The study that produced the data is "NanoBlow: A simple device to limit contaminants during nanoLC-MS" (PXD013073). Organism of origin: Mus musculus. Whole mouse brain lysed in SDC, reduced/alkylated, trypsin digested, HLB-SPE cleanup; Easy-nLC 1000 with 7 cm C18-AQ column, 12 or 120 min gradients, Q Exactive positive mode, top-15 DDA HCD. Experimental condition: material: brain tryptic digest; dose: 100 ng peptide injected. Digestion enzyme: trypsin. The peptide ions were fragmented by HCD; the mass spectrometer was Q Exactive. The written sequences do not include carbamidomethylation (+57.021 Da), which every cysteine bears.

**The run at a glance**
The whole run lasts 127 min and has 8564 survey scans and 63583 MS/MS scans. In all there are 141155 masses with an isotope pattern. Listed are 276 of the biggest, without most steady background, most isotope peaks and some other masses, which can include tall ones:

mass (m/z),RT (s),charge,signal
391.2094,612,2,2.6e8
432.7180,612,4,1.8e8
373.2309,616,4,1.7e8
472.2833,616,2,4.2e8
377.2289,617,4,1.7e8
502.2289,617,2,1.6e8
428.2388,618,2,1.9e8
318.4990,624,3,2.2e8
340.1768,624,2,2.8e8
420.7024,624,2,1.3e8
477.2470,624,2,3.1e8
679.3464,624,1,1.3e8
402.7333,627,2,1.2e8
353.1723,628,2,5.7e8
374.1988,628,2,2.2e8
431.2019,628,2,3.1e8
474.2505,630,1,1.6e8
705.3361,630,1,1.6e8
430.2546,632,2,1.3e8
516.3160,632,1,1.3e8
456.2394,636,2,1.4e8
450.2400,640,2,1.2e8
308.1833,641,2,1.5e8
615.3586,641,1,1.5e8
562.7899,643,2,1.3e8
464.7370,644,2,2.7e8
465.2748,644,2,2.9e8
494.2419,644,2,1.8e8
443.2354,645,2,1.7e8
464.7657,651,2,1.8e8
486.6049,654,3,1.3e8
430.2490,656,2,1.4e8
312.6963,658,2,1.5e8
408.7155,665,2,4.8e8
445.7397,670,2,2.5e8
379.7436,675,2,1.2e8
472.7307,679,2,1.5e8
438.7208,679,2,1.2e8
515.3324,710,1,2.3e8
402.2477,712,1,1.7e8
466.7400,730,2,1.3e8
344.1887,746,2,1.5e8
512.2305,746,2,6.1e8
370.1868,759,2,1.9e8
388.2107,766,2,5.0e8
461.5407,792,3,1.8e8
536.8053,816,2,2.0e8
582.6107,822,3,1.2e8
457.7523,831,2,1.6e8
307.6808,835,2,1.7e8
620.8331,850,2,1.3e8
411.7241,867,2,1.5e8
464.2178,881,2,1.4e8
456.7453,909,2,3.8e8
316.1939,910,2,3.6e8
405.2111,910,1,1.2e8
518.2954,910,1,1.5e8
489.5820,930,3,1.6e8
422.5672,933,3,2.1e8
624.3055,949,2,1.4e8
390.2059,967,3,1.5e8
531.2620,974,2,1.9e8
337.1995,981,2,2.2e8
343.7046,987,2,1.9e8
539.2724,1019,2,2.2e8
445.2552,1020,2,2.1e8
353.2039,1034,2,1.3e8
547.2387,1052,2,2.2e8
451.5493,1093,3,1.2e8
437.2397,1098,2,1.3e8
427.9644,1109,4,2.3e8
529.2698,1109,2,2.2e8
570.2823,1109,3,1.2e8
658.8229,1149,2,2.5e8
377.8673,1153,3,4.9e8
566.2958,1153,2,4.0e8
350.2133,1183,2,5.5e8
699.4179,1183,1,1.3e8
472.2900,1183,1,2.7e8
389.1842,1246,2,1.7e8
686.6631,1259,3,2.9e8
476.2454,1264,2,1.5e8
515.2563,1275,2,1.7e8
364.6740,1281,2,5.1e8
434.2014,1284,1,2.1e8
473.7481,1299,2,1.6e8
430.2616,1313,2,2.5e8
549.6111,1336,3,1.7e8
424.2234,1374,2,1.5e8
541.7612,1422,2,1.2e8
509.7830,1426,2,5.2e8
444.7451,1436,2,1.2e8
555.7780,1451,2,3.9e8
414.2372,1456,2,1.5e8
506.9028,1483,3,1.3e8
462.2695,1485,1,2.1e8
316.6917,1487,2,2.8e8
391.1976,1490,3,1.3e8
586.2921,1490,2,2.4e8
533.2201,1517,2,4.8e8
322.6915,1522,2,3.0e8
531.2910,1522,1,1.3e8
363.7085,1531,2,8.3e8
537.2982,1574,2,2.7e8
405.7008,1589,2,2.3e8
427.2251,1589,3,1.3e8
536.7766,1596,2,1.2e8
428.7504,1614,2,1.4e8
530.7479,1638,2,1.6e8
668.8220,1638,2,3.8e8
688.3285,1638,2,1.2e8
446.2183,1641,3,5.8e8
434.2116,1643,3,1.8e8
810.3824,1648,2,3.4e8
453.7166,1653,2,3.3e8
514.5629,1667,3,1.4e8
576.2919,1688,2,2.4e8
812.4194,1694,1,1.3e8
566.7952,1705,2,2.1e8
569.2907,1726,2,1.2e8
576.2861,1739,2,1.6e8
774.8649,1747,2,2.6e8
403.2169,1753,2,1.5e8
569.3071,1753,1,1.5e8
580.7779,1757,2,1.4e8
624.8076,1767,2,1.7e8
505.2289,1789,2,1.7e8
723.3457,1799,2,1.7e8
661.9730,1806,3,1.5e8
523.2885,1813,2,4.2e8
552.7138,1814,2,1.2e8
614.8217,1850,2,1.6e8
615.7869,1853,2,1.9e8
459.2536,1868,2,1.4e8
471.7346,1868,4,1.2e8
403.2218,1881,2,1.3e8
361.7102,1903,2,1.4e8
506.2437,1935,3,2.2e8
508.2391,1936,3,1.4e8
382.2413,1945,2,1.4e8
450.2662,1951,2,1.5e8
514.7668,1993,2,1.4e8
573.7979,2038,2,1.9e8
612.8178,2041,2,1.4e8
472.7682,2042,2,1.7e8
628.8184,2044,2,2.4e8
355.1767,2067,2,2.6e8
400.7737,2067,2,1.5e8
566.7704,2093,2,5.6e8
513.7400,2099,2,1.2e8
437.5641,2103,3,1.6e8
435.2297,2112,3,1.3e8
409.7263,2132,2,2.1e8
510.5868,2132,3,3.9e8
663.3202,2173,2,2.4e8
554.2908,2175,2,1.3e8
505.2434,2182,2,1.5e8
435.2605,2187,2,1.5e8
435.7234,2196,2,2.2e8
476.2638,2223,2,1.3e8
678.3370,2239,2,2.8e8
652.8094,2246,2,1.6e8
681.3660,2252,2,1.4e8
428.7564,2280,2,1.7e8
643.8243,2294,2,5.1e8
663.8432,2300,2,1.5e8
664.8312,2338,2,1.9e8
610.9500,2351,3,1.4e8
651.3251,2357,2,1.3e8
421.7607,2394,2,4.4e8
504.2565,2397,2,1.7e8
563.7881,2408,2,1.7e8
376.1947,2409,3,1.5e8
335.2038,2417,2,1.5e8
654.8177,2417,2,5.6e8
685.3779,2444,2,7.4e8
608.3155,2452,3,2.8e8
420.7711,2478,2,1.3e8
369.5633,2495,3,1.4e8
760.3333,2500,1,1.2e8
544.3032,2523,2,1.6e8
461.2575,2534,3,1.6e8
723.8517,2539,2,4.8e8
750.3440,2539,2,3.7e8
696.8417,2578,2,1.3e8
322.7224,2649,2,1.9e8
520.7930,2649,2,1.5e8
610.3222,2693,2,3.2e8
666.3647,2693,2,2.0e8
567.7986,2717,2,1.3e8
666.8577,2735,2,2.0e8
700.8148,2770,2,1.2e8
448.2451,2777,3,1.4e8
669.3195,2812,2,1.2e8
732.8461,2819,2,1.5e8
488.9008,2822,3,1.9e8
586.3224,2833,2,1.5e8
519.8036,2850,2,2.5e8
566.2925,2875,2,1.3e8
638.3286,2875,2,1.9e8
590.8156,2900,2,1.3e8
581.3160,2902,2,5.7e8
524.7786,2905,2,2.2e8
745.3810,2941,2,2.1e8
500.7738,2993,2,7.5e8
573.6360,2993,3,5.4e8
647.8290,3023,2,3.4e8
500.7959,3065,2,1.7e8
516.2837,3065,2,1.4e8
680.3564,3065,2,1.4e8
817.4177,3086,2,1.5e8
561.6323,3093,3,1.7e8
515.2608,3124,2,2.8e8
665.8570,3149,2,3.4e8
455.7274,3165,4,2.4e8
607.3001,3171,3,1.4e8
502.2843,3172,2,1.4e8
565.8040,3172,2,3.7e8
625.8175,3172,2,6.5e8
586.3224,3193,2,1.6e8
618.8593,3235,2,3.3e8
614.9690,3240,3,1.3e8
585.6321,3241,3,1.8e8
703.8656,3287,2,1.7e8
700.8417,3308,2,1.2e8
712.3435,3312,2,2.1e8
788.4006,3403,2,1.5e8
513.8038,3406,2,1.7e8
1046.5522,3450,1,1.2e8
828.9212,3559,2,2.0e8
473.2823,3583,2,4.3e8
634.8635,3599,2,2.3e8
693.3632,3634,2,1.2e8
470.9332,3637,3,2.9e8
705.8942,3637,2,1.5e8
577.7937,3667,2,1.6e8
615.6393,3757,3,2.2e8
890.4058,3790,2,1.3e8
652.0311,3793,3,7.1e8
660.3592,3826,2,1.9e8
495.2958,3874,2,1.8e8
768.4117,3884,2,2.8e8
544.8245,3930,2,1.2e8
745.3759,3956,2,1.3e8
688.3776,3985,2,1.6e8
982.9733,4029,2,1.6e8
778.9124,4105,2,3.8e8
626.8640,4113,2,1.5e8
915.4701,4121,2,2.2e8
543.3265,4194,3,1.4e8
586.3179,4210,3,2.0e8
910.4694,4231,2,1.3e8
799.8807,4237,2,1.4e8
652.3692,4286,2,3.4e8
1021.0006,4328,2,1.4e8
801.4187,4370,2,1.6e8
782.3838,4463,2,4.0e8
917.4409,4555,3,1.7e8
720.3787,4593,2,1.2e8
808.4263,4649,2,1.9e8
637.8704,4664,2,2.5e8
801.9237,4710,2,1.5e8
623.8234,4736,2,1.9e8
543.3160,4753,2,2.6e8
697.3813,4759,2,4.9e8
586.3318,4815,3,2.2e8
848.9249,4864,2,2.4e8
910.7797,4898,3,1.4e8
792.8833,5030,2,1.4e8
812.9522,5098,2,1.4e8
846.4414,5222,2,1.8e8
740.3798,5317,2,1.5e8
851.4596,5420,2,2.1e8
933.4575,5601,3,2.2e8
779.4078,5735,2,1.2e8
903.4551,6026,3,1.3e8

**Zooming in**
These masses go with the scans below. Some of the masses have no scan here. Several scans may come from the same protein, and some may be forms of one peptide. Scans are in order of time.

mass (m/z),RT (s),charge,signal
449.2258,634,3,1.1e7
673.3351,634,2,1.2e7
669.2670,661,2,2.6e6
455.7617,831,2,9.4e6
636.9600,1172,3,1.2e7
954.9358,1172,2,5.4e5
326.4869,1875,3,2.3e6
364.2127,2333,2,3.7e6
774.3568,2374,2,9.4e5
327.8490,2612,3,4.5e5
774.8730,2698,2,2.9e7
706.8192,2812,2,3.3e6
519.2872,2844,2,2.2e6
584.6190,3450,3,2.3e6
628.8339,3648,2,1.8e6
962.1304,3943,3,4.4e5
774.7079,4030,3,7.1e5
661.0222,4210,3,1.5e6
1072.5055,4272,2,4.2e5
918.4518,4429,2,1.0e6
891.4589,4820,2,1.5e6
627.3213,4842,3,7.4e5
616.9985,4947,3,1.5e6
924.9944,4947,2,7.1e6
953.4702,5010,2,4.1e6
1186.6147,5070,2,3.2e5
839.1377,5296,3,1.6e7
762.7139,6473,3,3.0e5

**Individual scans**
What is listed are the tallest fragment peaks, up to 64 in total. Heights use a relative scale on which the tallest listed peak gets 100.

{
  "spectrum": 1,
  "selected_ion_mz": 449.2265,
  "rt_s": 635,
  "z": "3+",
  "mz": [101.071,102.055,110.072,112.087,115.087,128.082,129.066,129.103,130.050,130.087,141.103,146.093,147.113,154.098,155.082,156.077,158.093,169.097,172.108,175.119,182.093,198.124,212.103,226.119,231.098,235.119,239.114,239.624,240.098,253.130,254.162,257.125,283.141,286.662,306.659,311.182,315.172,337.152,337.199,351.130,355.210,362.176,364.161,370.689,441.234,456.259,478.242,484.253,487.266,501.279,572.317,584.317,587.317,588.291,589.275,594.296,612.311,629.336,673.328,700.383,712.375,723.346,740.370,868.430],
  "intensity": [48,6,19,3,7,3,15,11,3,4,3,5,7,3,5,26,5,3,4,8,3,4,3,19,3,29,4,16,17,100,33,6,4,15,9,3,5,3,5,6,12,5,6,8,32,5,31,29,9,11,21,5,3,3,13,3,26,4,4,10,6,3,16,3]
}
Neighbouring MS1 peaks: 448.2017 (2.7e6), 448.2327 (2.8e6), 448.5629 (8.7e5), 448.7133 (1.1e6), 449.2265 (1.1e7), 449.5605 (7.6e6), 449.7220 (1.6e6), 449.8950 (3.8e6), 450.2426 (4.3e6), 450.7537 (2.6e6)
Top hit: RPTEQQQPQPH
P(correct): 0.99
Source protein: LIM and SH3 domain protein 1 (Lasp1, Q61792)
Peak assignments: y2+ at 253.130 | Imm-Q at 101.071 | b2+ at 254.162 | y4+ at 478.242 | y2-H2O+ at 235.119 | b4+ at 484.253 | y1+ at 156.077 | b5+ at 612.311 | Imm-H at 110.072 | internal QP at 226.119 | y4++ at 239.624 | b6+ at 740.370 | y5-NH3+ at 589.275 | b3+ at 355.210 | b5++ at 306.659 | b6++ at 370.689 | Imm-E at 102.055 | a6+ at 712.375 | internal QQ at 257.125 | y3-NH3+ at 364.161 | a4+ at 456.259 | b3-H2O+ at 337.199 | a5+ at 584.317 | b6-NH3++ at 362.176 | internal QP-CO at 198.124 | b7+ at 868.430 | Imm-R-NH3 at 112.087 | b6-NH3+ at 723.346 | b5-H2O+ at 594.296 | internal TE at 231.098

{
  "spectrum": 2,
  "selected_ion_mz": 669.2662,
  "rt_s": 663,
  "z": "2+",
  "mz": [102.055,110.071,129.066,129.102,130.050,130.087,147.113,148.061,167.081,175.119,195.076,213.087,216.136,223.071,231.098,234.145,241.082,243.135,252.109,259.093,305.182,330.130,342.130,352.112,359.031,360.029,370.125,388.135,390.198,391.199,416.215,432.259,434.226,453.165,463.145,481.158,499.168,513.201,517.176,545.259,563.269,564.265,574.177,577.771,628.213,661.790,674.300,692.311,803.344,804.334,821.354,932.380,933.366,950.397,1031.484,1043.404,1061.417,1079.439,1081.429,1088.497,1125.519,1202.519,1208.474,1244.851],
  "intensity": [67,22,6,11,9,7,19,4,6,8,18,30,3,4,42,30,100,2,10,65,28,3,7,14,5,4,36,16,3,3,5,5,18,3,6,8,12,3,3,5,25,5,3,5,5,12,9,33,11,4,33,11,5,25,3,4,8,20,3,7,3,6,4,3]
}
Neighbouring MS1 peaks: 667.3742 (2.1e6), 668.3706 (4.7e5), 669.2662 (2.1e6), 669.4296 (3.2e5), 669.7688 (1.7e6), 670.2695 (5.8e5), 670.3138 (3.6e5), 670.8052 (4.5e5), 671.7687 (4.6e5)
Top hit: EEEEEEEEASK
P(correct): 0.99
Source protein: Alpha-internexin (Ina, P46660) (or a close relative)
Peak assignments: b2-H2O+ at 241.082 | a1+ at 102.055 | b2+ at 259.093 | a2+ at 231.098 | b3-H2O+ at 370.125 | y7+ at 821.354 | y6+ at 692.311 | y2+ at 234.145 | y3+ at 305.182 | y5+ at 563.269 | y8+ at 950.397 | y9+ at 1079.439 | y1+ at 147.113 | y4+ at 434.226 | b3+ at 388.135 | b4-H2O+ at 499.168 | y7-H2O+ at 803.344 | y8-H2O+ at 932.380 | y1-H2O+ at 129.102 | y6-H2O+ at 674.300 | y1-NH3+ at 130.087 | y4-H2O+ at 416.215 | y8-NH3+ at 933.366 | b5-H2O+ at 628.213 | y5-H2O+ at 545.259 | y7-NH3+ at 804.334 | y10+ at 1208.474 | b4+ at 517.176 | internal EEA at 330.130 | y2-H2O+ at 216.136

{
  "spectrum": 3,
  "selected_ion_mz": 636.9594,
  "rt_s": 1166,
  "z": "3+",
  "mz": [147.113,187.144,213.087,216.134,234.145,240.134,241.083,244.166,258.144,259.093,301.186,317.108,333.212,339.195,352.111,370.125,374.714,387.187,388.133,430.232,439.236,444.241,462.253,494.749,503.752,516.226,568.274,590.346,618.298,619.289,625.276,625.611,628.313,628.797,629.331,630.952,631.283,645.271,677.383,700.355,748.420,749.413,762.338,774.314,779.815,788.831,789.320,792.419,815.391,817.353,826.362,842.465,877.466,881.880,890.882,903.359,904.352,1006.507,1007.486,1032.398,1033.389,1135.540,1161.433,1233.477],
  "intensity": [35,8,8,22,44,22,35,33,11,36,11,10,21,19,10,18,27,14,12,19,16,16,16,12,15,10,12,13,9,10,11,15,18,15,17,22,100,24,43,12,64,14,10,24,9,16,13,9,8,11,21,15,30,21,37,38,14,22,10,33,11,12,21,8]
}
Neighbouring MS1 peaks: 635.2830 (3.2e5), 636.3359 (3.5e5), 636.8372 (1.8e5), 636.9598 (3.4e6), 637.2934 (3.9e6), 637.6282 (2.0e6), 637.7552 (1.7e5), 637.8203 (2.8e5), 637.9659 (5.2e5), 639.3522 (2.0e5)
Top hit: KEEEEEEEEASKEVSK
P(correct): 0.99
Source protein: Alpha-internexin (Ina, P46660)
Peak assignments: parent-NH3+++ at 631.283 | y7+ at 748.420 | y2+ at 234.145 | y6+ at 677.383 | b7+ at 903.359 | y15++ at 890.882 | internal EE at 259.093 | y1+ at 147.113 | internal EE-H2O at 241.083 | b8+ at 1032.398 | y8+ at 877.466 | y7++ at 374.714 | b5+ at 645.271 | b6+ at 774.314 | b2-H2O+ at 240.134 | parent-H2O+++ at 630.952 | y9+ at 1006.507 | y2-H2O+ at 216.134 | b15++ at 881.880 | y14++ at 826.362 | y3+ at 333.212 | b9+ at 1161.433 | y8-H2O++ at 430.232 | y6++ at 339.195 | internal EEE-H2O at 370.125 | b13++ at 788.831 | y8++ at 439.236 | y4-H2O+ at 444.241 | y4+ at 462.253 | y9++ at 503.752 | b3+ at 387.187 | y5+ at 590.346 | y10++ at 568.274 | y10+ at 1135.540 | internal EEE at 388.133 | y9-H2O++ at 494.749 | y14-H2O++ at 817.353 | b2+ at 258.144 | b4+ at 516.226 | b13-H2O++ at 779.815

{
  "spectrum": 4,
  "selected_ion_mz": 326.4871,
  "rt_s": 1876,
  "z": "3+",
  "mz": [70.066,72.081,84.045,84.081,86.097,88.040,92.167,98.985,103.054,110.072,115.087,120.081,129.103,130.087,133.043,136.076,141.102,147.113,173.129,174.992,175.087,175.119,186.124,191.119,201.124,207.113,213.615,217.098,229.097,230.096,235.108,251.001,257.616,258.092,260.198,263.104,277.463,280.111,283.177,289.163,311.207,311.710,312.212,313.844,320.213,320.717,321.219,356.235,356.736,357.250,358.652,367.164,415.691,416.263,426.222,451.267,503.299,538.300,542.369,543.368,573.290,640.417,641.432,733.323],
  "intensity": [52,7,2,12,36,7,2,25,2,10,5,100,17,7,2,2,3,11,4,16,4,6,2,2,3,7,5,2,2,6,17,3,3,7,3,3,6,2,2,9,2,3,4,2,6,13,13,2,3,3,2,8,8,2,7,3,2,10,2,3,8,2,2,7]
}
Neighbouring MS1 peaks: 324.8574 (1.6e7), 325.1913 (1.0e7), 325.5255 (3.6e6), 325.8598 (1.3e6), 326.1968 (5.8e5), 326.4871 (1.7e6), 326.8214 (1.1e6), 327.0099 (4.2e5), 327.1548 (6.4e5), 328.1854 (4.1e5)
Top hit: FPCFHGGR
P(correct): 0.99
Source protein: Contactin-associated protein 1 (Cntnap1, O54991)
Peak assignments: Imm-F at 120.081 | Imm-P at 70.066 | Imm-H at 110.072 | y3+ at 289.163 | y5+ at 573.290 | y7++ at 415.691 | y6++ at 367.164 | y4+ at 426.222 | y6+ at 733.323 | internal PC at 258.092 | y7+++ at 277.463 | internal PC-CO at 230.096 | y1+ at 175.119 | y4++ at 213.615 | y6-NH3++ at 358.652 | Imm-C(cam) at 133.043

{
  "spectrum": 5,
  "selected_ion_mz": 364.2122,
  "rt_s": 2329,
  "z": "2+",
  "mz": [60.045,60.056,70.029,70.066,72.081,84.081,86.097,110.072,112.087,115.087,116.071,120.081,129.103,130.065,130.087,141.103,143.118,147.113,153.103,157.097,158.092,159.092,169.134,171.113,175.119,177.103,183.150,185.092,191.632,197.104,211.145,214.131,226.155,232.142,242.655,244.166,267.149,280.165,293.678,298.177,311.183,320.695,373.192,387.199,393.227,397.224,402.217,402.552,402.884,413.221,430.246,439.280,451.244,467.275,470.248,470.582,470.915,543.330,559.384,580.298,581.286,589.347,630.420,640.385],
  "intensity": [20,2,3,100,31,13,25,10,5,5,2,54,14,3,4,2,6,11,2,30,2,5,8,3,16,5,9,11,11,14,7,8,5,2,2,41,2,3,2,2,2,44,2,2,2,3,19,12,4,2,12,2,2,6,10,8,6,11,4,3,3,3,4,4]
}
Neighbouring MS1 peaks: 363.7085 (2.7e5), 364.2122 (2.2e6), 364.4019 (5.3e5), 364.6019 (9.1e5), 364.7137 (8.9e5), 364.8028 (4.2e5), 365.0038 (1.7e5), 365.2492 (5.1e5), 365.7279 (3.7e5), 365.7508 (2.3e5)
Top hit: SPLSPAR
P(correct): 0.90
Source protein: MICAL-like protein 2 (Micall2, Q3TN34)
Peak assignments: Imm-P at 70.066 | y6++ at 320.695 | a2+ at 157.097 | Imm-L/I at 86.097 | a1+ at 60.045 | y1+ at 175.119 | y4+ at 430.246 | y5+ at 543.330 | b2+ at 185.092 | internal PL-CO at 183.150 | internal PL at 211.145 | Imm-R-NH3 at 112.087 | y6+ at 640.385 | b3-H2O+ at 280.165 | b3+ at 298.177 | y1-NH3+ at 158.092 | y4-NH3+ at 413.221

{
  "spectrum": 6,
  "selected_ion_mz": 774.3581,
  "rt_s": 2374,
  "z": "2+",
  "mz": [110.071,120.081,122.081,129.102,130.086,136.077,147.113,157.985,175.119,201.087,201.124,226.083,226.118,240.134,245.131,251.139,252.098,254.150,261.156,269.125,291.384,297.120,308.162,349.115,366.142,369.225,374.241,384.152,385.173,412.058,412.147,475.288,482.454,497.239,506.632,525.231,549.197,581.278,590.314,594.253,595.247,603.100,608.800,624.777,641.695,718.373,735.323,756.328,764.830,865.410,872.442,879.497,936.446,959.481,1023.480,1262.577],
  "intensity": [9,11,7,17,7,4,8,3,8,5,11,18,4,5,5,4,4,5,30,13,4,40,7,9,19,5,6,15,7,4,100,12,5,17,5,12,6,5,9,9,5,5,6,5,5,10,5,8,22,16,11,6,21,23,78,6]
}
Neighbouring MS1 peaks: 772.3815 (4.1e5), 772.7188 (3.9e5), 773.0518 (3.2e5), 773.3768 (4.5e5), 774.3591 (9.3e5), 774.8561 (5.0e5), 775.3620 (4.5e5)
Top hit: (-17.03)-QNADISAM(+15.99)QDTINK
P(correct): 0.99
Source protein: Neurofilament light polypeptide (Nefl, P08551)
Peak assignments: b4+ at 412.147 | y9+ at 1023.480 | b3+ at 297.120 | y2+ at 261.156 | y9-CH4SO+ at 959.481 | y8+ at 936.446 | b2+ at 226.083 | a5+ at 497.239 | y1-H2O+ at 129.102 | y7+ at 865.410 | a4+ at 384.152 | a3+ at 269.125 | y4+ at 475.288 | b5+ at 525.231 | internal IS at 201.124 | y6+ at 718.373 | y5+ at 590.314 | b6-H2O+ at 594.253 | y1+ at 147.113 | y1-NH3+ at 130.086 | y3+ at 374.241

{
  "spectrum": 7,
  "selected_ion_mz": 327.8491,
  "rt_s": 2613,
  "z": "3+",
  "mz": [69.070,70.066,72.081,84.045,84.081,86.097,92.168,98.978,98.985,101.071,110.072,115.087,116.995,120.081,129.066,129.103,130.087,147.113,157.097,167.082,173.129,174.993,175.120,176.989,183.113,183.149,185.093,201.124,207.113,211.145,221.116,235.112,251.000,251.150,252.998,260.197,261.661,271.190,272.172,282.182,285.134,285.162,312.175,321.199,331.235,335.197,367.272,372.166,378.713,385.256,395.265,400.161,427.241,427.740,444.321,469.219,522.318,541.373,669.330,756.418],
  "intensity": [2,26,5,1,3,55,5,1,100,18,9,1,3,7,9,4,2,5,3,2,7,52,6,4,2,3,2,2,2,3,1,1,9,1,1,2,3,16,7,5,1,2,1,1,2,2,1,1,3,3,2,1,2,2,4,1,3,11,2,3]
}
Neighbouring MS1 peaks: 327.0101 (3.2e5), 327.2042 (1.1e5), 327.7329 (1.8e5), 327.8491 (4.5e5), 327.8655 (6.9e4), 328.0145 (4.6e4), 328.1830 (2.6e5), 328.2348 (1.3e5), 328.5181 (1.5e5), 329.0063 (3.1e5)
Top hit: GAPSFHLPR
P(correct): 0.99
Source protein: Nitric oxide synthase 1 (Nos1, Q9Z0J4)
Peak assignments: Imm-L/I at 86.097 | Imm-P at 70.066 | a2+ at 101.071 | b2+ at 129.066 | Imm-H at 110.072 | Imm-F at 120.081 | y2+ at 272.172 | y1+ at 175.120 | y3+ at 385.256 | y4++ at 261.661 | y4+ at 522.318 | y6++ at 378.713 | y6+ at 756.418 | y7+++ at 285.162 | y7++ iso1 at 427.740 | y7++ at 427.241 | y5++ at 335.197 | internal SFH at 372.166 | internal PSFH at 469.219

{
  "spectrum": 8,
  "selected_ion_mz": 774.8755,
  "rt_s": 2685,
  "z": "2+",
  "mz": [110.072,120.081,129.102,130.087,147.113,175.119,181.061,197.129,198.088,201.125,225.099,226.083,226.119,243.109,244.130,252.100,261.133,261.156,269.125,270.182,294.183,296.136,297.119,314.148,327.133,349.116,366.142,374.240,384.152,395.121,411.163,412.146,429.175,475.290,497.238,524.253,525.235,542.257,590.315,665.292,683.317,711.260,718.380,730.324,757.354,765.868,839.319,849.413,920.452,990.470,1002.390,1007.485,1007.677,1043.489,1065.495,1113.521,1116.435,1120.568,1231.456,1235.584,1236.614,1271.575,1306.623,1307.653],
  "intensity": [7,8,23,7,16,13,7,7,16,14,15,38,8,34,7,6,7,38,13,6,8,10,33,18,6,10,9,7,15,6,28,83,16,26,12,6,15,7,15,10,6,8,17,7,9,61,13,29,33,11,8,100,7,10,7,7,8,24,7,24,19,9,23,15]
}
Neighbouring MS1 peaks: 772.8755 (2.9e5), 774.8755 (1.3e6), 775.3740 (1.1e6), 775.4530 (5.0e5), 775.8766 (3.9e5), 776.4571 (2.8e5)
Against scan 6, this peptide measures about 1.03 Da heavier. The peaks in common include that scan's y1+, y2+, y3+, y4+, y5+ and y6+.
Top hit: QNADISAMQDTINK
P(correct): 0.99
Source protein: Neurofilament light polypeptide (Nefl, P08551)
Peak assignments: y9+ at 1007.485 | b4-NH3+ at 412.146 | parent-H2O++ at 765.868 | y2+ at 261.156 | b2-NH3+ at 226.083 | b2+ at 243.109 | y8+ at 920.452 | b3-NH3+ at 297.119 | y7+ at 849.413 | b4-H2O+ at 411.163 | y4+ at 475.290 | y11+ at 1235.584 | y10+ at 1120.568 | y12+ at 1306.623 | y1-H2O+ at 129.102 | b3+ at 314.148 | y6+ at 718.380 | b4+ at 429.175 | y1+ at 147.113 | y5+ at 590.315 | b5-NH3+ at 525.235 | b2-H2O+ at 225.099 | internal IS at 201.125 | b3-H2O+ at 296.136 | b5+ at 542.257 | y1-NH3+ at 130.087 | y2-NH3+ at 244.130 | y3+ at 374.240 | b5-H2O+ at 524.253

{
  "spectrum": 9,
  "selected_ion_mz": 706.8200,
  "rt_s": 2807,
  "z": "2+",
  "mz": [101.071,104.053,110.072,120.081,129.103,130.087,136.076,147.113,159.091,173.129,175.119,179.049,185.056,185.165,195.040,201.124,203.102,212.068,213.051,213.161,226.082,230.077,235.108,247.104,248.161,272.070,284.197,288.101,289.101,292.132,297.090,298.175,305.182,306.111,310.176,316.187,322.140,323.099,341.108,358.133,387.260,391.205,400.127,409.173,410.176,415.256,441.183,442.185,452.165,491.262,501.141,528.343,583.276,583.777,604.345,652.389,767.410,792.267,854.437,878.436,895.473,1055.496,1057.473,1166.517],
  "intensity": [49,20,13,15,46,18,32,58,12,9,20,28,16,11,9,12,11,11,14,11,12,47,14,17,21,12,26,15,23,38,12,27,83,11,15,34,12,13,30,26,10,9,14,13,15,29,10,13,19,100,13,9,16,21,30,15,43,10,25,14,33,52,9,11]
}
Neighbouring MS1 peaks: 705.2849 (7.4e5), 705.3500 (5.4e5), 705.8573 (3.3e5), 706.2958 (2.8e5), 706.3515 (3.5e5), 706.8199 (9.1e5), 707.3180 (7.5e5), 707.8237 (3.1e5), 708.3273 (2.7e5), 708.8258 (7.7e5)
Top hit: DNQCQYIWGTK
P(correct): 0.99
Source protein: Disintegrin and metalloproteinase domain-containing protein 23 (Adam23, Q9R1V7)
Peak assignments: y4+ at 491.262 | y3+ at 305.182 | y1+ at 147.113 | y8+ at 1055.496 | Imm-Q at 101.071 | b2+ at 230.077 | y1-H2O+ at 129.103 | y6+ at 767.410 | y7+ at 895.473 | Imm-Y at 136.076 | b3-NH3+ at 341.108 | y5+ at 604.345 | b3+ at 358.133 | y9-H2O++ iso1 at 583.777 | y2+ at 248.161 | y1-NH3+ at 130.087 | y9-H2O++ at 583.276 | y7-NH3+ at 878.436 | b2-NH3+ at 213.051 | b4-NH3+ at 501.141 | Imm-W at 159.091 | b2-H2O+ at 212.068 | b6-NH3+ at 792.267

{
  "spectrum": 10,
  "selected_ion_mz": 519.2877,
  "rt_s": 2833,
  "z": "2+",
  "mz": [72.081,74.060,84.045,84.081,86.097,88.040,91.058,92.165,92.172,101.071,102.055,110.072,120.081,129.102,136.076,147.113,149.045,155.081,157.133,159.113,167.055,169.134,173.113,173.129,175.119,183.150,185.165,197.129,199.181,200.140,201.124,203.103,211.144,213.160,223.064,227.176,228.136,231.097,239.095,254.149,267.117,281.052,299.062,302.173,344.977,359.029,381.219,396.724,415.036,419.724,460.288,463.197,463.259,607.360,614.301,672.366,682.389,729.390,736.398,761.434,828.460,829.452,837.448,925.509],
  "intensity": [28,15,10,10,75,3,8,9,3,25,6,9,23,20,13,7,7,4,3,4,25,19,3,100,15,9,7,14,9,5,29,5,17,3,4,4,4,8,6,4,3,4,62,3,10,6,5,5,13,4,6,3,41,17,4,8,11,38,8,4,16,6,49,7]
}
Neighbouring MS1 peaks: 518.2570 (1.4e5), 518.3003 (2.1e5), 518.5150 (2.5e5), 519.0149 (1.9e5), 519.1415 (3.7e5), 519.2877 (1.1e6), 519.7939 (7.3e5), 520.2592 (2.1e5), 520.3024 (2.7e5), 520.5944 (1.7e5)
Top hit: TVTEFAITR
P(correct): 0.98
Source protein: Tenascin-R (Tnr, Q8BYI9)
Peak assignments: a2+ at 173.129 | Imm-L/I at 86.097 | y7+ at 837.448 | b2+ at 201.124 | Imm-V at 72.081 | Imm-F at 120.081 | y5+ at 607.360 | a1+ at 74.060 | y1+ at 175.119 | Imm-E-H2O at 84.045 | y6+ at 736.398 | internal TE at 231.097 | y4+ at 460.288 | Imm-E at 102.055 | internal TE-CO at 203.103 | b3+ at 302.173

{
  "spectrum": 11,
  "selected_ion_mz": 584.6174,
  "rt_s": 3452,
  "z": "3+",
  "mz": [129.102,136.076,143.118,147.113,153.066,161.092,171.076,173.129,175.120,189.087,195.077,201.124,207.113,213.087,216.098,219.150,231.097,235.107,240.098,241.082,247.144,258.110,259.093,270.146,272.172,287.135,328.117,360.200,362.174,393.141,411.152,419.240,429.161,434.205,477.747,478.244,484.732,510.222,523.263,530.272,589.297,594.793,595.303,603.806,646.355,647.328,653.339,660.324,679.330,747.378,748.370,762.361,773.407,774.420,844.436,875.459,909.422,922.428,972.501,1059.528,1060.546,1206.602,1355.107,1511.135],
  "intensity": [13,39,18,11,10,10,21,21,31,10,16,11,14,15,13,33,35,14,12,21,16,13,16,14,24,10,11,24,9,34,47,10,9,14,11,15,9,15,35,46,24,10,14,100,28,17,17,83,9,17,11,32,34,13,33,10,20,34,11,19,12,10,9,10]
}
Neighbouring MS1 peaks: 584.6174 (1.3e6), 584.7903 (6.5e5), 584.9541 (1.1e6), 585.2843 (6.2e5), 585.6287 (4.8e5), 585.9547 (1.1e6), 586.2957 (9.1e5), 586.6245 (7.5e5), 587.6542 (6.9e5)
Top hit: EESTVFSQAIHYANR
P(correct): 0.99
Source protein: Myotubularin-related protein 5 (Sbf1, Q6ZPE2)
Peak assignments: y10++ at 603.806 | y5+ at 660.324 | y9++ at 530.272 | Imm-Y at 136.076 | y4+ at 523.263 | a2+ at 231.097 | y6+ at 773.407 | internal VF-CO at 219.150 | y7+ at 844.436 | y1+ at 175.120 | y3+ at 360.200 | internal TV-CO at 173.129 | b2-H2O+ at 241.082 | internal ST-H2O at 171.076 | y9+ at 1059.528 | y13++ at 747.378 | y11++ at 653.339 | b2+ at 259.093 | internal VF at 247.144 | y8-NH3++ at 478.244 | internal FS-CO at 207.113 | internal FS at 235.107 | internal FSQA at 434.205 | internal SQ at 216.098 | b3-H2O+ at 328.117 | y8+ at 972.501 | internal TV at 201.124 | internal ST at 189.087 | internal ST-CO at 161.092 | internal SQA at 287.135 | y10+ at 1206.602 | y10-H2O++ at 594.793 | b4-H2O+ at 429.161

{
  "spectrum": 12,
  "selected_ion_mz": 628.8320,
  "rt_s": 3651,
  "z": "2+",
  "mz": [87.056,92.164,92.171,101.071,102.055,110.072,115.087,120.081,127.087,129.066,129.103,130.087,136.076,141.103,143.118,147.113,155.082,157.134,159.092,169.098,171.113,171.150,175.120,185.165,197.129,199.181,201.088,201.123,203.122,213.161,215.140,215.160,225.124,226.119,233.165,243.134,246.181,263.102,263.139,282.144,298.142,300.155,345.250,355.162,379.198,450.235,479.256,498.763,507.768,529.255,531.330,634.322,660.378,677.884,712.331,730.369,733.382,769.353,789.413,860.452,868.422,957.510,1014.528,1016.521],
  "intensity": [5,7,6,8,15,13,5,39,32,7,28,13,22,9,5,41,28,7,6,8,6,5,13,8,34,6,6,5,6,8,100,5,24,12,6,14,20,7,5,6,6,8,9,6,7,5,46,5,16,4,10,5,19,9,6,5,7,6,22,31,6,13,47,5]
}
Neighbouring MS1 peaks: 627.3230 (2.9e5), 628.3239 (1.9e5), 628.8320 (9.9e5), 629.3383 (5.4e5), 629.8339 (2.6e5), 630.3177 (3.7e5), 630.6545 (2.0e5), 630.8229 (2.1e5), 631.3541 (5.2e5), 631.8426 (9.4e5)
Top hit: EIGPAEEWVVK
P(correct): 0.99
Source protein: Reticulon-3 (Rtn3, Q9ES97)
Peak assignments: a2+ at 215.140 | y9+ at 1014.528 | y8++ at 479.256 | y1+ at 147.113 | internal GP-CO at 127.087 | y7+ at 860.452 | y1-H2O+ at 129.103 | internal GP at 155.082 | b2-H2O+ at 225.124 | y6+ at 789.413 | y2+ at 246.181 | y5+ at 660.378 | y9++ at 507.768 | a1+ at 102.055 | b2+ at 243.134 | y8+ at 957.510 | y1-NH3+ at 130.087 | internal GPA at 226.119 | y4+ at 531.330 | y3+ at 345.250 | internal PA-CO at 141.103 | b3+ at 300.155 | internal PA at 169.098 | b4-H2O+ at 379.198 | internal PAE at 298.142 | internal IG at 171.113 | internal PAEEWV at 712.331 | internal AE at 201.088 | b3-H2O+ at 282.144 | internal GPAE at 355.162 | Imm-W at 159.092 | b5-H2O+ at 450.235 | y9-H2O++ at 498.763 | internal IG-CO at 143.118

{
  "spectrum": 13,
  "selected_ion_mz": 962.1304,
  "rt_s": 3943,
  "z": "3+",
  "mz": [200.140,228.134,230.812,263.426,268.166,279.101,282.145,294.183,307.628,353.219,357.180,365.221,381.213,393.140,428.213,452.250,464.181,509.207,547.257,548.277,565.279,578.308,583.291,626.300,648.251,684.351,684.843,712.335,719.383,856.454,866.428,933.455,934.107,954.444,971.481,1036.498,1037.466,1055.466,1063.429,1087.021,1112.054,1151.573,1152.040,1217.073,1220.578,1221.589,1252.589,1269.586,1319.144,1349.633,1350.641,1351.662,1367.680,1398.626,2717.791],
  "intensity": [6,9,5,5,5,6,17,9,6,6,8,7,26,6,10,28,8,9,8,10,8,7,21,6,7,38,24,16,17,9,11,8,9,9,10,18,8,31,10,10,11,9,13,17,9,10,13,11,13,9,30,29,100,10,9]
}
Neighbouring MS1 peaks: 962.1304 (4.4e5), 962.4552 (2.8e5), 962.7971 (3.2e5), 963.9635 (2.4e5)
Top hit: SPPVAMETASTGM(+15.99)AAVPDALDHSPSSTLK
P(correct): 0.90
Source protein: Reticulon-1 (Rtn1, Q8K0T0)
Peak assignments: y13+ at 1367.680 | y13++ at 684.351 | y27++ at 1350.641 | b5+ at 452.250 | b4+ at 381.213 | b6+ at 583.291 | y21++ at 1036.498 | b3+ at 282.145 | y24++ at 1217.073 | y7+ at 719.383 | b7+ at 712.335 | y25++ at 1252.589 | y9+ at 971.481 | y22++ at 1087.021 | internal PPV at 294.183 | y9-NH3+ at 954.444 | y8+ at 856.454 | b6-H2O+ at 565.279 | internal PPVA at 365.221 | y11++ at 578.308 | a4+ at 353.219 | internal PVA at 268.166

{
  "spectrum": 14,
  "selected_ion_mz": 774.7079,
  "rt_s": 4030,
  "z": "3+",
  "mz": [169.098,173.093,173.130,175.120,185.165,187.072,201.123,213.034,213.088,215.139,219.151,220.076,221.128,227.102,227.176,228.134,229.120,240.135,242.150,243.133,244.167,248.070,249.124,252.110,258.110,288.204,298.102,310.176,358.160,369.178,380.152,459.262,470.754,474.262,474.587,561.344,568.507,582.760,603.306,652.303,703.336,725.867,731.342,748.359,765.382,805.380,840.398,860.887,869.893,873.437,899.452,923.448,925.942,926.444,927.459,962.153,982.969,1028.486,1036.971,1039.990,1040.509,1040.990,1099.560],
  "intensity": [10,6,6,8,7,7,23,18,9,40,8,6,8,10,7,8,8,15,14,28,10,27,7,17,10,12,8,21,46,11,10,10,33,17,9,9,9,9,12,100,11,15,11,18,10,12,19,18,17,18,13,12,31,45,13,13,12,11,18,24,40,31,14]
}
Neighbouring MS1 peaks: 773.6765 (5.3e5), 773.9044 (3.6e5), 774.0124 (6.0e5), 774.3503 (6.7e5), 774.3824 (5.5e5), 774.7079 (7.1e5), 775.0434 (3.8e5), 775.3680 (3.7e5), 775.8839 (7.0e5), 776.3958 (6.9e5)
Top hit: LEDLLQ(+0.98)DAQDEKEQLNEYK
P(correct): 0.50
Not ruled out: LEDLLQDAQ(+0.98)DEKEQLNEYK, probability 0.25; LEDLLQDAQDEKEQLNEYK via the M+1 peak, probability 0.10
Source protein: Plectin (Plec, Q9QXS1)
Peak assignments (best match): b3+ at 358.160 | y15++ at 926.444 | y17++ at 1040.509 | a2+ at 215.139 | b2+ at 243.133 | y2+ at 310.176 | y14-H2O++ at 860.887 | y14++ at 869.893 | b8+ at 899.452 | y13++ at 805.380 | y16++ at 982.969 | y7+ at 923.448 | y11-H2O++ at 703.336

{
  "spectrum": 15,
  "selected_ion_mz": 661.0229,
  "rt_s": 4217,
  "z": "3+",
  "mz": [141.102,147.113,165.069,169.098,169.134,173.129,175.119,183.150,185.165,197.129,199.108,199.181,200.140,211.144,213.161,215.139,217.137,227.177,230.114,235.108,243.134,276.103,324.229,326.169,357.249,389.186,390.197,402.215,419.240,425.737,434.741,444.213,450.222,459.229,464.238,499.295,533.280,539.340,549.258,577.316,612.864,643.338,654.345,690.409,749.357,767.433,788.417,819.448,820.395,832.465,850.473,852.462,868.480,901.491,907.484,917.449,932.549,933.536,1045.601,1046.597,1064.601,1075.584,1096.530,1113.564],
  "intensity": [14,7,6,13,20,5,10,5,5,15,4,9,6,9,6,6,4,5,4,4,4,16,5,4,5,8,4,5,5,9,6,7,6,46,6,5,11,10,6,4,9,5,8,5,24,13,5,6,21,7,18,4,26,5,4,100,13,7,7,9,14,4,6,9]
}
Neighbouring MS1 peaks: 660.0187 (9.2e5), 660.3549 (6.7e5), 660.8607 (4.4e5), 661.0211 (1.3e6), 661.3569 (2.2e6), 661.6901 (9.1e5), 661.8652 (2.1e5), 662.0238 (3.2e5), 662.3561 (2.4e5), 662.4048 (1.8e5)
Top hit: AKEDPLLTPVPASENPFR
P(correct): 0.99
Source protein: Guanine nucleotide-binding protein G(I)/G(S)/G(O) subunit gamma-2 (Gng2, P63213)
Peak assignments: y8+ at 917.449 | y8++ at 459.229 | b8+ at 868.480 | y6+ at 749.357 | y7+ at 820.395 | internal PV-CO at 169.134 | b8-H2O+ at 850.473 | internal PV at 197.129 | b10+ at 1064.601 | internal PA-CO at 141.102 | b7+ at 767.433 | internal PA at 169.098 | y4+ at 533.280 | y1+ at 175.119 | internal LL-CO at 199.181 | b10-H2O+ at 1046.597 | b8-H2O++ at 425.737 | y10+ at 1113.564 | internal PL at 211.144 | b6+ at 654.345 | b4+ at 444.213 | b8++ at 434.741 | y8-H2O++ at 450.222 | internal LT at 215.139 | y10-NH3+ at 1096.530 | b2+ at 200.140 | internal PLL at 324.229 | y3-NH3+ at 402.215 | internal LL at 227.177 | y3+ at 419.240 | internal PL-CO at 183.150 | internal TP at 199.108 | internal DPL at 326.169

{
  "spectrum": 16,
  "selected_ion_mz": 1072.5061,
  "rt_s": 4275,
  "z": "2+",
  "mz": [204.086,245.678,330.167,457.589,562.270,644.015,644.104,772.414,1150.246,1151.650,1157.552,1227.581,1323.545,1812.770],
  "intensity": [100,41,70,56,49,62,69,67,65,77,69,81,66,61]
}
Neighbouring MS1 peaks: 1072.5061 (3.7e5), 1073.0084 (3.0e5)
Top hit: SIELDVSDGPDNEPILCNR via the M+1 peak
P(correct): 0.60
Source protein: Inactive phospholipase C-like protein 1 (Plcl1, Q3USB7), if the peptide is right
Peak assignments: y10+ at 1227.581 | b3+ at 330.167 | y6+ at 772.414 | y4+ at 562.270

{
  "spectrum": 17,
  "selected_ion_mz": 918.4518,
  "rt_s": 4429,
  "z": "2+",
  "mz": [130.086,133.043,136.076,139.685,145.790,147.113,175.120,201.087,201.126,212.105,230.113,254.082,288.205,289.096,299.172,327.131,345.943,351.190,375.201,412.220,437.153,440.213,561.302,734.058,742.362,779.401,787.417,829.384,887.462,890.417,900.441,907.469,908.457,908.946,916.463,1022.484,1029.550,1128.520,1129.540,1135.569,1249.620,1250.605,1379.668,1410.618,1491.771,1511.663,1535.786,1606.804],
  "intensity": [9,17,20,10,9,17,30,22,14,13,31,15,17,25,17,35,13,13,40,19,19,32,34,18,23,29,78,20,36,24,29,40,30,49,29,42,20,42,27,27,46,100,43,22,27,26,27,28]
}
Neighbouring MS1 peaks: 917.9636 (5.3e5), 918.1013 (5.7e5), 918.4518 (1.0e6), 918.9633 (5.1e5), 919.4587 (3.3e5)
Top hit: QTNLEN(+0.98)LDQAFSVAER
P(correct): 0.75
Not ruled out: QTN(+0.98)LENLDQAFSVAER, probability 0.10; QTNLENLDQAFSVAER via the M+1 peak, probability 0.10
Source protein: Plectin (Plec, Q9QXS1)
Peak assignments (best match): y11+ at 1250.605 | y12+ at 1379.668 | y9+ at 1022.484 | b10+ at 1128.520 | y3+ at 375.201 | y8+ at 907.469 | b3-NH3+ at 327.131 | y5+ at 561.302 | b4-NH3+ at 440.213 | b2+ at 230.113 | y1+ at 175.120 | y7+ at 779.401 | y10+ at 1135.569 | b2-H2O+ at 212.105

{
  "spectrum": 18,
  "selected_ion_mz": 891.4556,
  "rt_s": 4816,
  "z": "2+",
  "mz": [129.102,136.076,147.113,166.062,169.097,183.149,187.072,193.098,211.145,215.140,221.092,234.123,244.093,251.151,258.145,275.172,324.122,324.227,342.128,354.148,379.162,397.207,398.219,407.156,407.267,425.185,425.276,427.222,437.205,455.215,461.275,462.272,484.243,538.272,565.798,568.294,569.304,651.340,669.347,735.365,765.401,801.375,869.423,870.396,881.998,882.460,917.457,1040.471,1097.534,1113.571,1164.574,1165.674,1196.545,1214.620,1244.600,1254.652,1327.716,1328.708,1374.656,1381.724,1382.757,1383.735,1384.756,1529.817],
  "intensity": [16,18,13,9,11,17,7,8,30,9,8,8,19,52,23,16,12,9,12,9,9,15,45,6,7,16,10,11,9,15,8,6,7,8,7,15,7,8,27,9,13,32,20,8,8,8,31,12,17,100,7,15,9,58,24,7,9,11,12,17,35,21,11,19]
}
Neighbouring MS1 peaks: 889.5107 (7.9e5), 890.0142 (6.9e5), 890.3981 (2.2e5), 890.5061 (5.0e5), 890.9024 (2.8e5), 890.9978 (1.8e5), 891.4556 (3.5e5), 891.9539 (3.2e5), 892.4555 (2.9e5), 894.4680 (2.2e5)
Compared with scan 15, this peptide measures about 199.15 Da lighter. The peaks in common include that scan's y8+ and y10+. Moved by the same mass: that scan's b7+ to 568.294 (b5+ here).
Top hit: EDPLLTPVPASENPFR
P(correct): 0.90
Source protein: Guanine nucleotide-binding protein G(I)/G(S)/G(O) subunit gamma-2 (Gng2, P63213)
Peak assignments: y10+ at 1113.571 | y11+ at 1214.620 | y8+ at 917.457 | b6+ at 669.347 | b4+ at 455.215 | b5+ at 568.294 | b3-H2O+ at 324.122 | b3+ at 342.128 | y12+ iso1 at 1328.708 | a4+ at 427.222 | internal PLLT at 425.276 | internal PLL at 324.227 | y12+ at 1327.716 | b4-H2O+ at 437.205 | b6-H2O+ at 651.340 | parent-H2O++ at 882.460

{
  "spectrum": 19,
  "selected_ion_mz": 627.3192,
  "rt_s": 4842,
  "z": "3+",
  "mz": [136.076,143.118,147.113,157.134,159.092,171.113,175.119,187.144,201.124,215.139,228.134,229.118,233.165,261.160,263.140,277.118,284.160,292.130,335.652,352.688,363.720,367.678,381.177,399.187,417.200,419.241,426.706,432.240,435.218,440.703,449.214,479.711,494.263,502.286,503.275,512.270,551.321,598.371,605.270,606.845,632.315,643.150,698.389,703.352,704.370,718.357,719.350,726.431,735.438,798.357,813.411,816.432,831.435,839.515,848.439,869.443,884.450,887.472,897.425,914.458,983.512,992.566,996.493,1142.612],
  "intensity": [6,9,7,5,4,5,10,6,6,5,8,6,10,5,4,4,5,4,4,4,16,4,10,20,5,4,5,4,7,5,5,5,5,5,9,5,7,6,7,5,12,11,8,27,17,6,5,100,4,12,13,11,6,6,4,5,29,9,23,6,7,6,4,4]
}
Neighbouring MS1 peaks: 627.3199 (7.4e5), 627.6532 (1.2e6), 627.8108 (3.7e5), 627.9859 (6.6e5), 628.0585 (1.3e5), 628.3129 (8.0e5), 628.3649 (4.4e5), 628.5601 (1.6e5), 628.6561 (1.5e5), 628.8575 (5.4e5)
Top hit: GAM(+15.99)LTHGNVVADFSGFLK
P(correct): 0.90
Source protein: Long-chain-fatty-acid--CoA ligase 6 (Acsl6, Q91WC3)
Peak assignments: y8+ at 884.450 | b9+ at 897.425 | y7+ at 813.411 | b8+ at 798.357 | y6+ at 698.389 | y9+ at 983.512 | y1+ at 147.113 | y5+ at 551.321 | b9++ at 449.214 | b9-NH3++ at 440.703 | b10+ at 996.493

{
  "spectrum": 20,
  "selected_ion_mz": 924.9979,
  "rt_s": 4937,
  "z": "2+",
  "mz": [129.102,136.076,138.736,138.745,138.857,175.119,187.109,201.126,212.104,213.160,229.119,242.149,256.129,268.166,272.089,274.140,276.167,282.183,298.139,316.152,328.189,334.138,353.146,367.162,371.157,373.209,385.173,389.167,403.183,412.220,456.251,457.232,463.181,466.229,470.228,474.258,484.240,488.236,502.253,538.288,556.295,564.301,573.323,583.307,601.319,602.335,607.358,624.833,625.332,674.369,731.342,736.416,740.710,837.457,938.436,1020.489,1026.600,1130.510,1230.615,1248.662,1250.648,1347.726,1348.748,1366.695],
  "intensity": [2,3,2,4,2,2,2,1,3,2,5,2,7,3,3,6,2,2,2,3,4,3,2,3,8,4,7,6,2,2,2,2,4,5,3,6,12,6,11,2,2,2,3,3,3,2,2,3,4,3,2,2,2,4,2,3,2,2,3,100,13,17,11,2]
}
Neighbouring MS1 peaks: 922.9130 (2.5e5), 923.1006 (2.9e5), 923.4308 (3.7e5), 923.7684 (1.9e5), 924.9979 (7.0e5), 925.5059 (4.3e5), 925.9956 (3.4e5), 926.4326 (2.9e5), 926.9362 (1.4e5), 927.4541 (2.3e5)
Against scan 10, the neutral mass is about 811.42 Da heavier. Shared peaks include that scan's y1+, y5+ and y7+.
Top hit: LDSSVVPNTVTEFAITR
P(correct): 0.99
Source protein: Tenascin-R (Tnr, Q8BYI9)
Peak assignments: y11+ at 1248.662 | y12+ at 1347.726 | b5-H2O+ at 484.240 | b5+ at 502.253 | b4-H2O+ at 385.173 | internal SSV-H2O at 256.129 | internal SSV at 274.140 | a5+ at 474.258 | internal DSSV at 389.167 | b2+ at 229.119 | y11++ iso1 at 625.332 | y7+ at 837.457 | internal SSVV at 373.209 | y12++ at 674.369 | y11++ at 624.833 | b6-H2O+ at 583.307 | b3+ at 316.152 | b6+ at 601.319 | a6+ at 573.323 | internal PN at 212.104 | y2+ at 276.167 | b3-H2O+ at 298.139 | y5+ at 607.358 | b4+ at 403.183 | internal VPNT at 412.220 | y1+ at 175.119 | internal SV at 187.109 | a2+ at 201.126

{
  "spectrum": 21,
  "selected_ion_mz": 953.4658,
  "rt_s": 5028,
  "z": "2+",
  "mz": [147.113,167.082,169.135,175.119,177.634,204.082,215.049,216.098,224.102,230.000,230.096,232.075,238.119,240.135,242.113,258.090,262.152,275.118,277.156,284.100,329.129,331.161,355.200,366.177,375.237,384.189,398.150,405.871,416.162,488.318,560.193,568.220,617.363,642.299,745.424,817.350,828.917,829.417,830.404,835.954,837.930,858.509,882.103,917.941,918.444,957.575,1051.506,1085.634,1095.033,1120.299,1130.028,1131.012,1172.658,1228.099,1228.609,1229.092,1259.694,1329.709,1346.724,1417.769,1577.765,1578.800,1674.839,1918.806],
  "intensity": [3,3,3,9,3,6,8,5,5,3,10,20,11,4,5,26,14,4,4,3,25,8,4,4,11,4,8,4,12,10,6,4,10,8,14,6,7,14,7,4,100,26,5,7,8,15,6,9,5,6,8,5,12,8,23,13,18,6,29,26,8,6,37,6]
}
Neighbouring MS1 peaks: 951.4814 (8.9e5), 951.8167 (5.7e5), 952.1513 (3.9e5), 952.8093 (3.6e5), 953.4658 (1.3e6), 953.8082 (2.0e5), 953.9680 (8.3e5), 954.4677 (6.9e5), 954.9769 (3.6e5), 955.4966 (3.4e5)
Top hit: ACPCASSSQVLQELLSR
P(correct): 0.99
Source protein: Tenascin-R (Tnr, Q8BYI9)
Peak assignments: y15++ at 837.930 | y15+ at 1674.839 | y12+ at 1346.724 | y13+ at 1417.769 | internal CP at 258.090 | y7+ at 858.509 | b3+ at 329.129 | b2+ at 232.075 | y11+ at 1259.694 | y8+ at 957.575 | y15-NH3++ at 829.417 | y2+ at 262.152 | y6+ at 745.424 | y10+ at 1172.658 | internal PCAS at 416.162 | y3+ at 375.237 | y5+ at 617.363 | internal CP-CO at 230.096 | y4+ at 488.318 | y1+ at 175.119 | y9+ at 1085.634 | y16++ iso1 at 918.444 | y16++ at 917.941 | y15-H2O++ at 828.917 | a2+ at 204.082 | b5+ at 560.193 | y12-NH3+ at 1329.709 | internal SQ at 216.098

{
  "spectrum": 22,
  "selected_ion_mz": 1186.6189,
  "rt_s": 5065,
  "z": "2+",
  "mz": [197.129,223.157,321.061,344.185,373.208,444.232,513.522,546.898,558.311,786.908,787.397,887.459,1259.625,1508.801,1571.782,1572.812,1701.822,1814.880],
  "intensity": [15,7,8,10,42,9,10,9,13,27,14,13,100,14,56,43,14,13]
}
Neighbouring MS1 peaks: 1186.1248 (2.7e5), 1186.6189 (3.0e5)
Top hit: ITLTEIEPPLM(+15.99)TATQETIPEK via the M+1 peak
P(correct): 0.25
Not ruled out: ITLTEIEPPLM(+15.99)TATQ(+0.98)ETIPEK, probability 0.20
The 1 Da shift has two readings: isotope or deamidation.
Source protein: Reticulon-1 (Rtn1, Q8K0T0), if the peptide is right
Peak assignments (best match): y14+ at 1571.782 | y3+ at 373.208 | b2-H2O+ at 197.129 | b5+ at 558.311

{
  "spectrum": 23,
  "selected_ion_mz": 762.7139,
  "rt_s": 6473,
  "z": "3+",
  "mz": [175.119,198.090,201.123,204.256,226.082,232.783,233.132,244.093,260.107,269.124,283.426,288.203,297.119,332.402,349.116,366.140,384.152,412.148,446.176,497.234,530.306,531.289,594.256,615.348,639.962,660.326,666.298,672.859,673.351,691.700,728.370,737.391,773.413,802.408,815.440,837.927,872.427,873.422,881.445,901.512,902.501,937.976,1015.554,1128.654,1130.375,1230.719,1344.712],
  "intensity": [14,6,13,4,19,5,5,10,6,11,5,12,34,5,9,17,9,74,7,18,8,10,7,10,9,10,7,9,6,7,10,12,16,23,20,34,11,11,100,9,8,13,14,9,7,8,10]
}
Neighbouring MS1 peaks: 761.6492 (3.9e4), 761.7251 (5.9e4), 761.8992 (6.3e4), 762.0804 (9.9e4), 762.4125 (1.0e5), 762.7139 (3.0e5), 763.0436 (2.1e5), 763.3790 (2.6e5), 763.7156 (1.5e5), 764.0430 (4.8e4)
Against scan 6, the neutral mass is about 738.42 Da heavier. The peaks in common include that scan's b2+, b3+ and b4+.
Top hit: (-17.03)-QNADISAMQDTINKLENELR
P(correct): 0.99
Source protein: Neurofilament light polypeptide (Nefl, P08551)
Peak assignments: y15++ at 881.445 | b4+ at 412.148 | b3+ at 297.119 | y14++ at 837.927 | y13++ at 802.408 | b2+ at 226.082 | y6+ at 773.413 | y1+ at 175.119 | y8+ at 1015.554 | internal IS at 201.123 | y16++ at 937.976 | y2+ at 288.203 | a3+ at 269.124 | y11+ at 1344.712 | internal QD at 244.093 | y4+ at 531.289 | y12-NH3++ at 728.370 | y5+ at 660.326 | y10++ at 615.348 | a4+ at 384.152 | y11++ at 672.859 | y7+ at 901.512 | b6-H2O+ at 594.256 | internal MQ at 260.107 | a2+ at 198.090

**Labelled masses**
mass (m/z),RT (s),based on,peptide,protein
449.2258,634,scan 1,RPTEQQQPQPH,Lasp1
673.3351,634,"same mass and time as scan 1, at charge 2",RPTEQQQPQPH,Lasp1
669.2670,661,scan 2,EEEEEEEEASK,Ina (or a close relative)
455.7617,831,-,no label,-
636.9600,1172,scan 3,KEEEEEEEEASKEVSK,Ina
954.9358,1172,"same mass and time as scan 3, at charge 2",KEEEEEEEEASKEVSK,Ina
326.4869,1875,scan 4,FPCFHGGR,Cntnap1
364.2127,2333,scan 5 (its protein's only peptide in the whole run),SPLSPAR,Micall2 (rests on one peptide)
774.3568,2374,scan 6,(-17.03)-QNADISAM(+15.99)QDTINK,Nefl
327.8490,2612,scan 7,GAPSFHLPR,Nos1
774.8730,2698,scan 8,QNADISAMQDTINK,Nefl
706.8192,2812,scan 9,DNQCQYIWGTK,Adam23
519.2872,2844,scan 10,TVTEFAITR,Tnr
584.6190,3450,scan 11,EESTVFSQAIHYANR,Sbf1
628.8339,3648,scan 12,EIGPAEEWVVK,Rtn3
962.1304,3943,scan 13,SPPVAMETASTGM(+15.99)AAVPDALDHSPSSTLK,Rtn1
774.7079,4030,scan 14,LEDLLQ(+0.98)DAQDEKEQLNEYK (modification uncertain),Plec
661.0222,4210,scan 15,AKEDPLLTPVPASENPFR,Gng2
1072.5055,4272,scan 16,SIELDVSDGPDNEPILCNR via the M+1 peak (uncertain),"Plcl1, if the peptide is right"
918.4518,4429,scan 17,QTNLEN(+0.98)LDQAFSVAER (modification uncertain),Plec
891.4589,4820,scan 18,EDPLLTPVPASENPFR,Gng2
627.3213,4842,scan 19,GAM(+15.99)LTHGNVVADFSGFLK,Acsl6
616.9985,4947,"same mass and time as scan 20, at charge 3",LDSSVVPNTVTEFAITR,Tnr
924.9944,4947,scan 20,LDSSVVPNTVTEFAITR,Tnr
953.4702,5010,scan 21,ACPCASSSQVLQELLSR,Tnr
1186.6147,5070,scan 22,ITLTEIEPPLM(+15.99)TATQETIPEK via the M+1 peak (only a guess),"Rtn1, if the peptide is right"
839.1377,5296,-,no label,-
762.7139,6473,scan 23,(-17.03)-QNADISAMQDTINKLENELR,Nefl

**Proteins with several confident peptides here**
- Scans 2 and 3: 2 peptides of Alpha-internexin (Ina, P46660). These scans cover residues 448-463 of its 501 residues. 1 of the peptides could also come from a close relative.
- Scans 6, 8 and 23: 2 peptides of Neurofilament light polypeptide (Nefl, P08551). These scans cover residues 341-360 of its 543 residues.
- Scans 10, 20 and 21: 3 peptides of Tenascin-R (Tnr, Q8BYI9). These scans cover residues 124-140 and 906-922 of its 1358 residues.
- Scans 14 and 17: 2 peptides of Plectin (Plec, Q9QXS1). These scans cover residues 361-376 and 905-923 of its 4691 residues.
- Scans 15 and 18: 2 peptides of Guanine nucleotide-binding protein G(I)/G(S)/G(O) subunit gamma-2 (Gng2, P63213). These scans cover residues 45-62 of its 71 residues.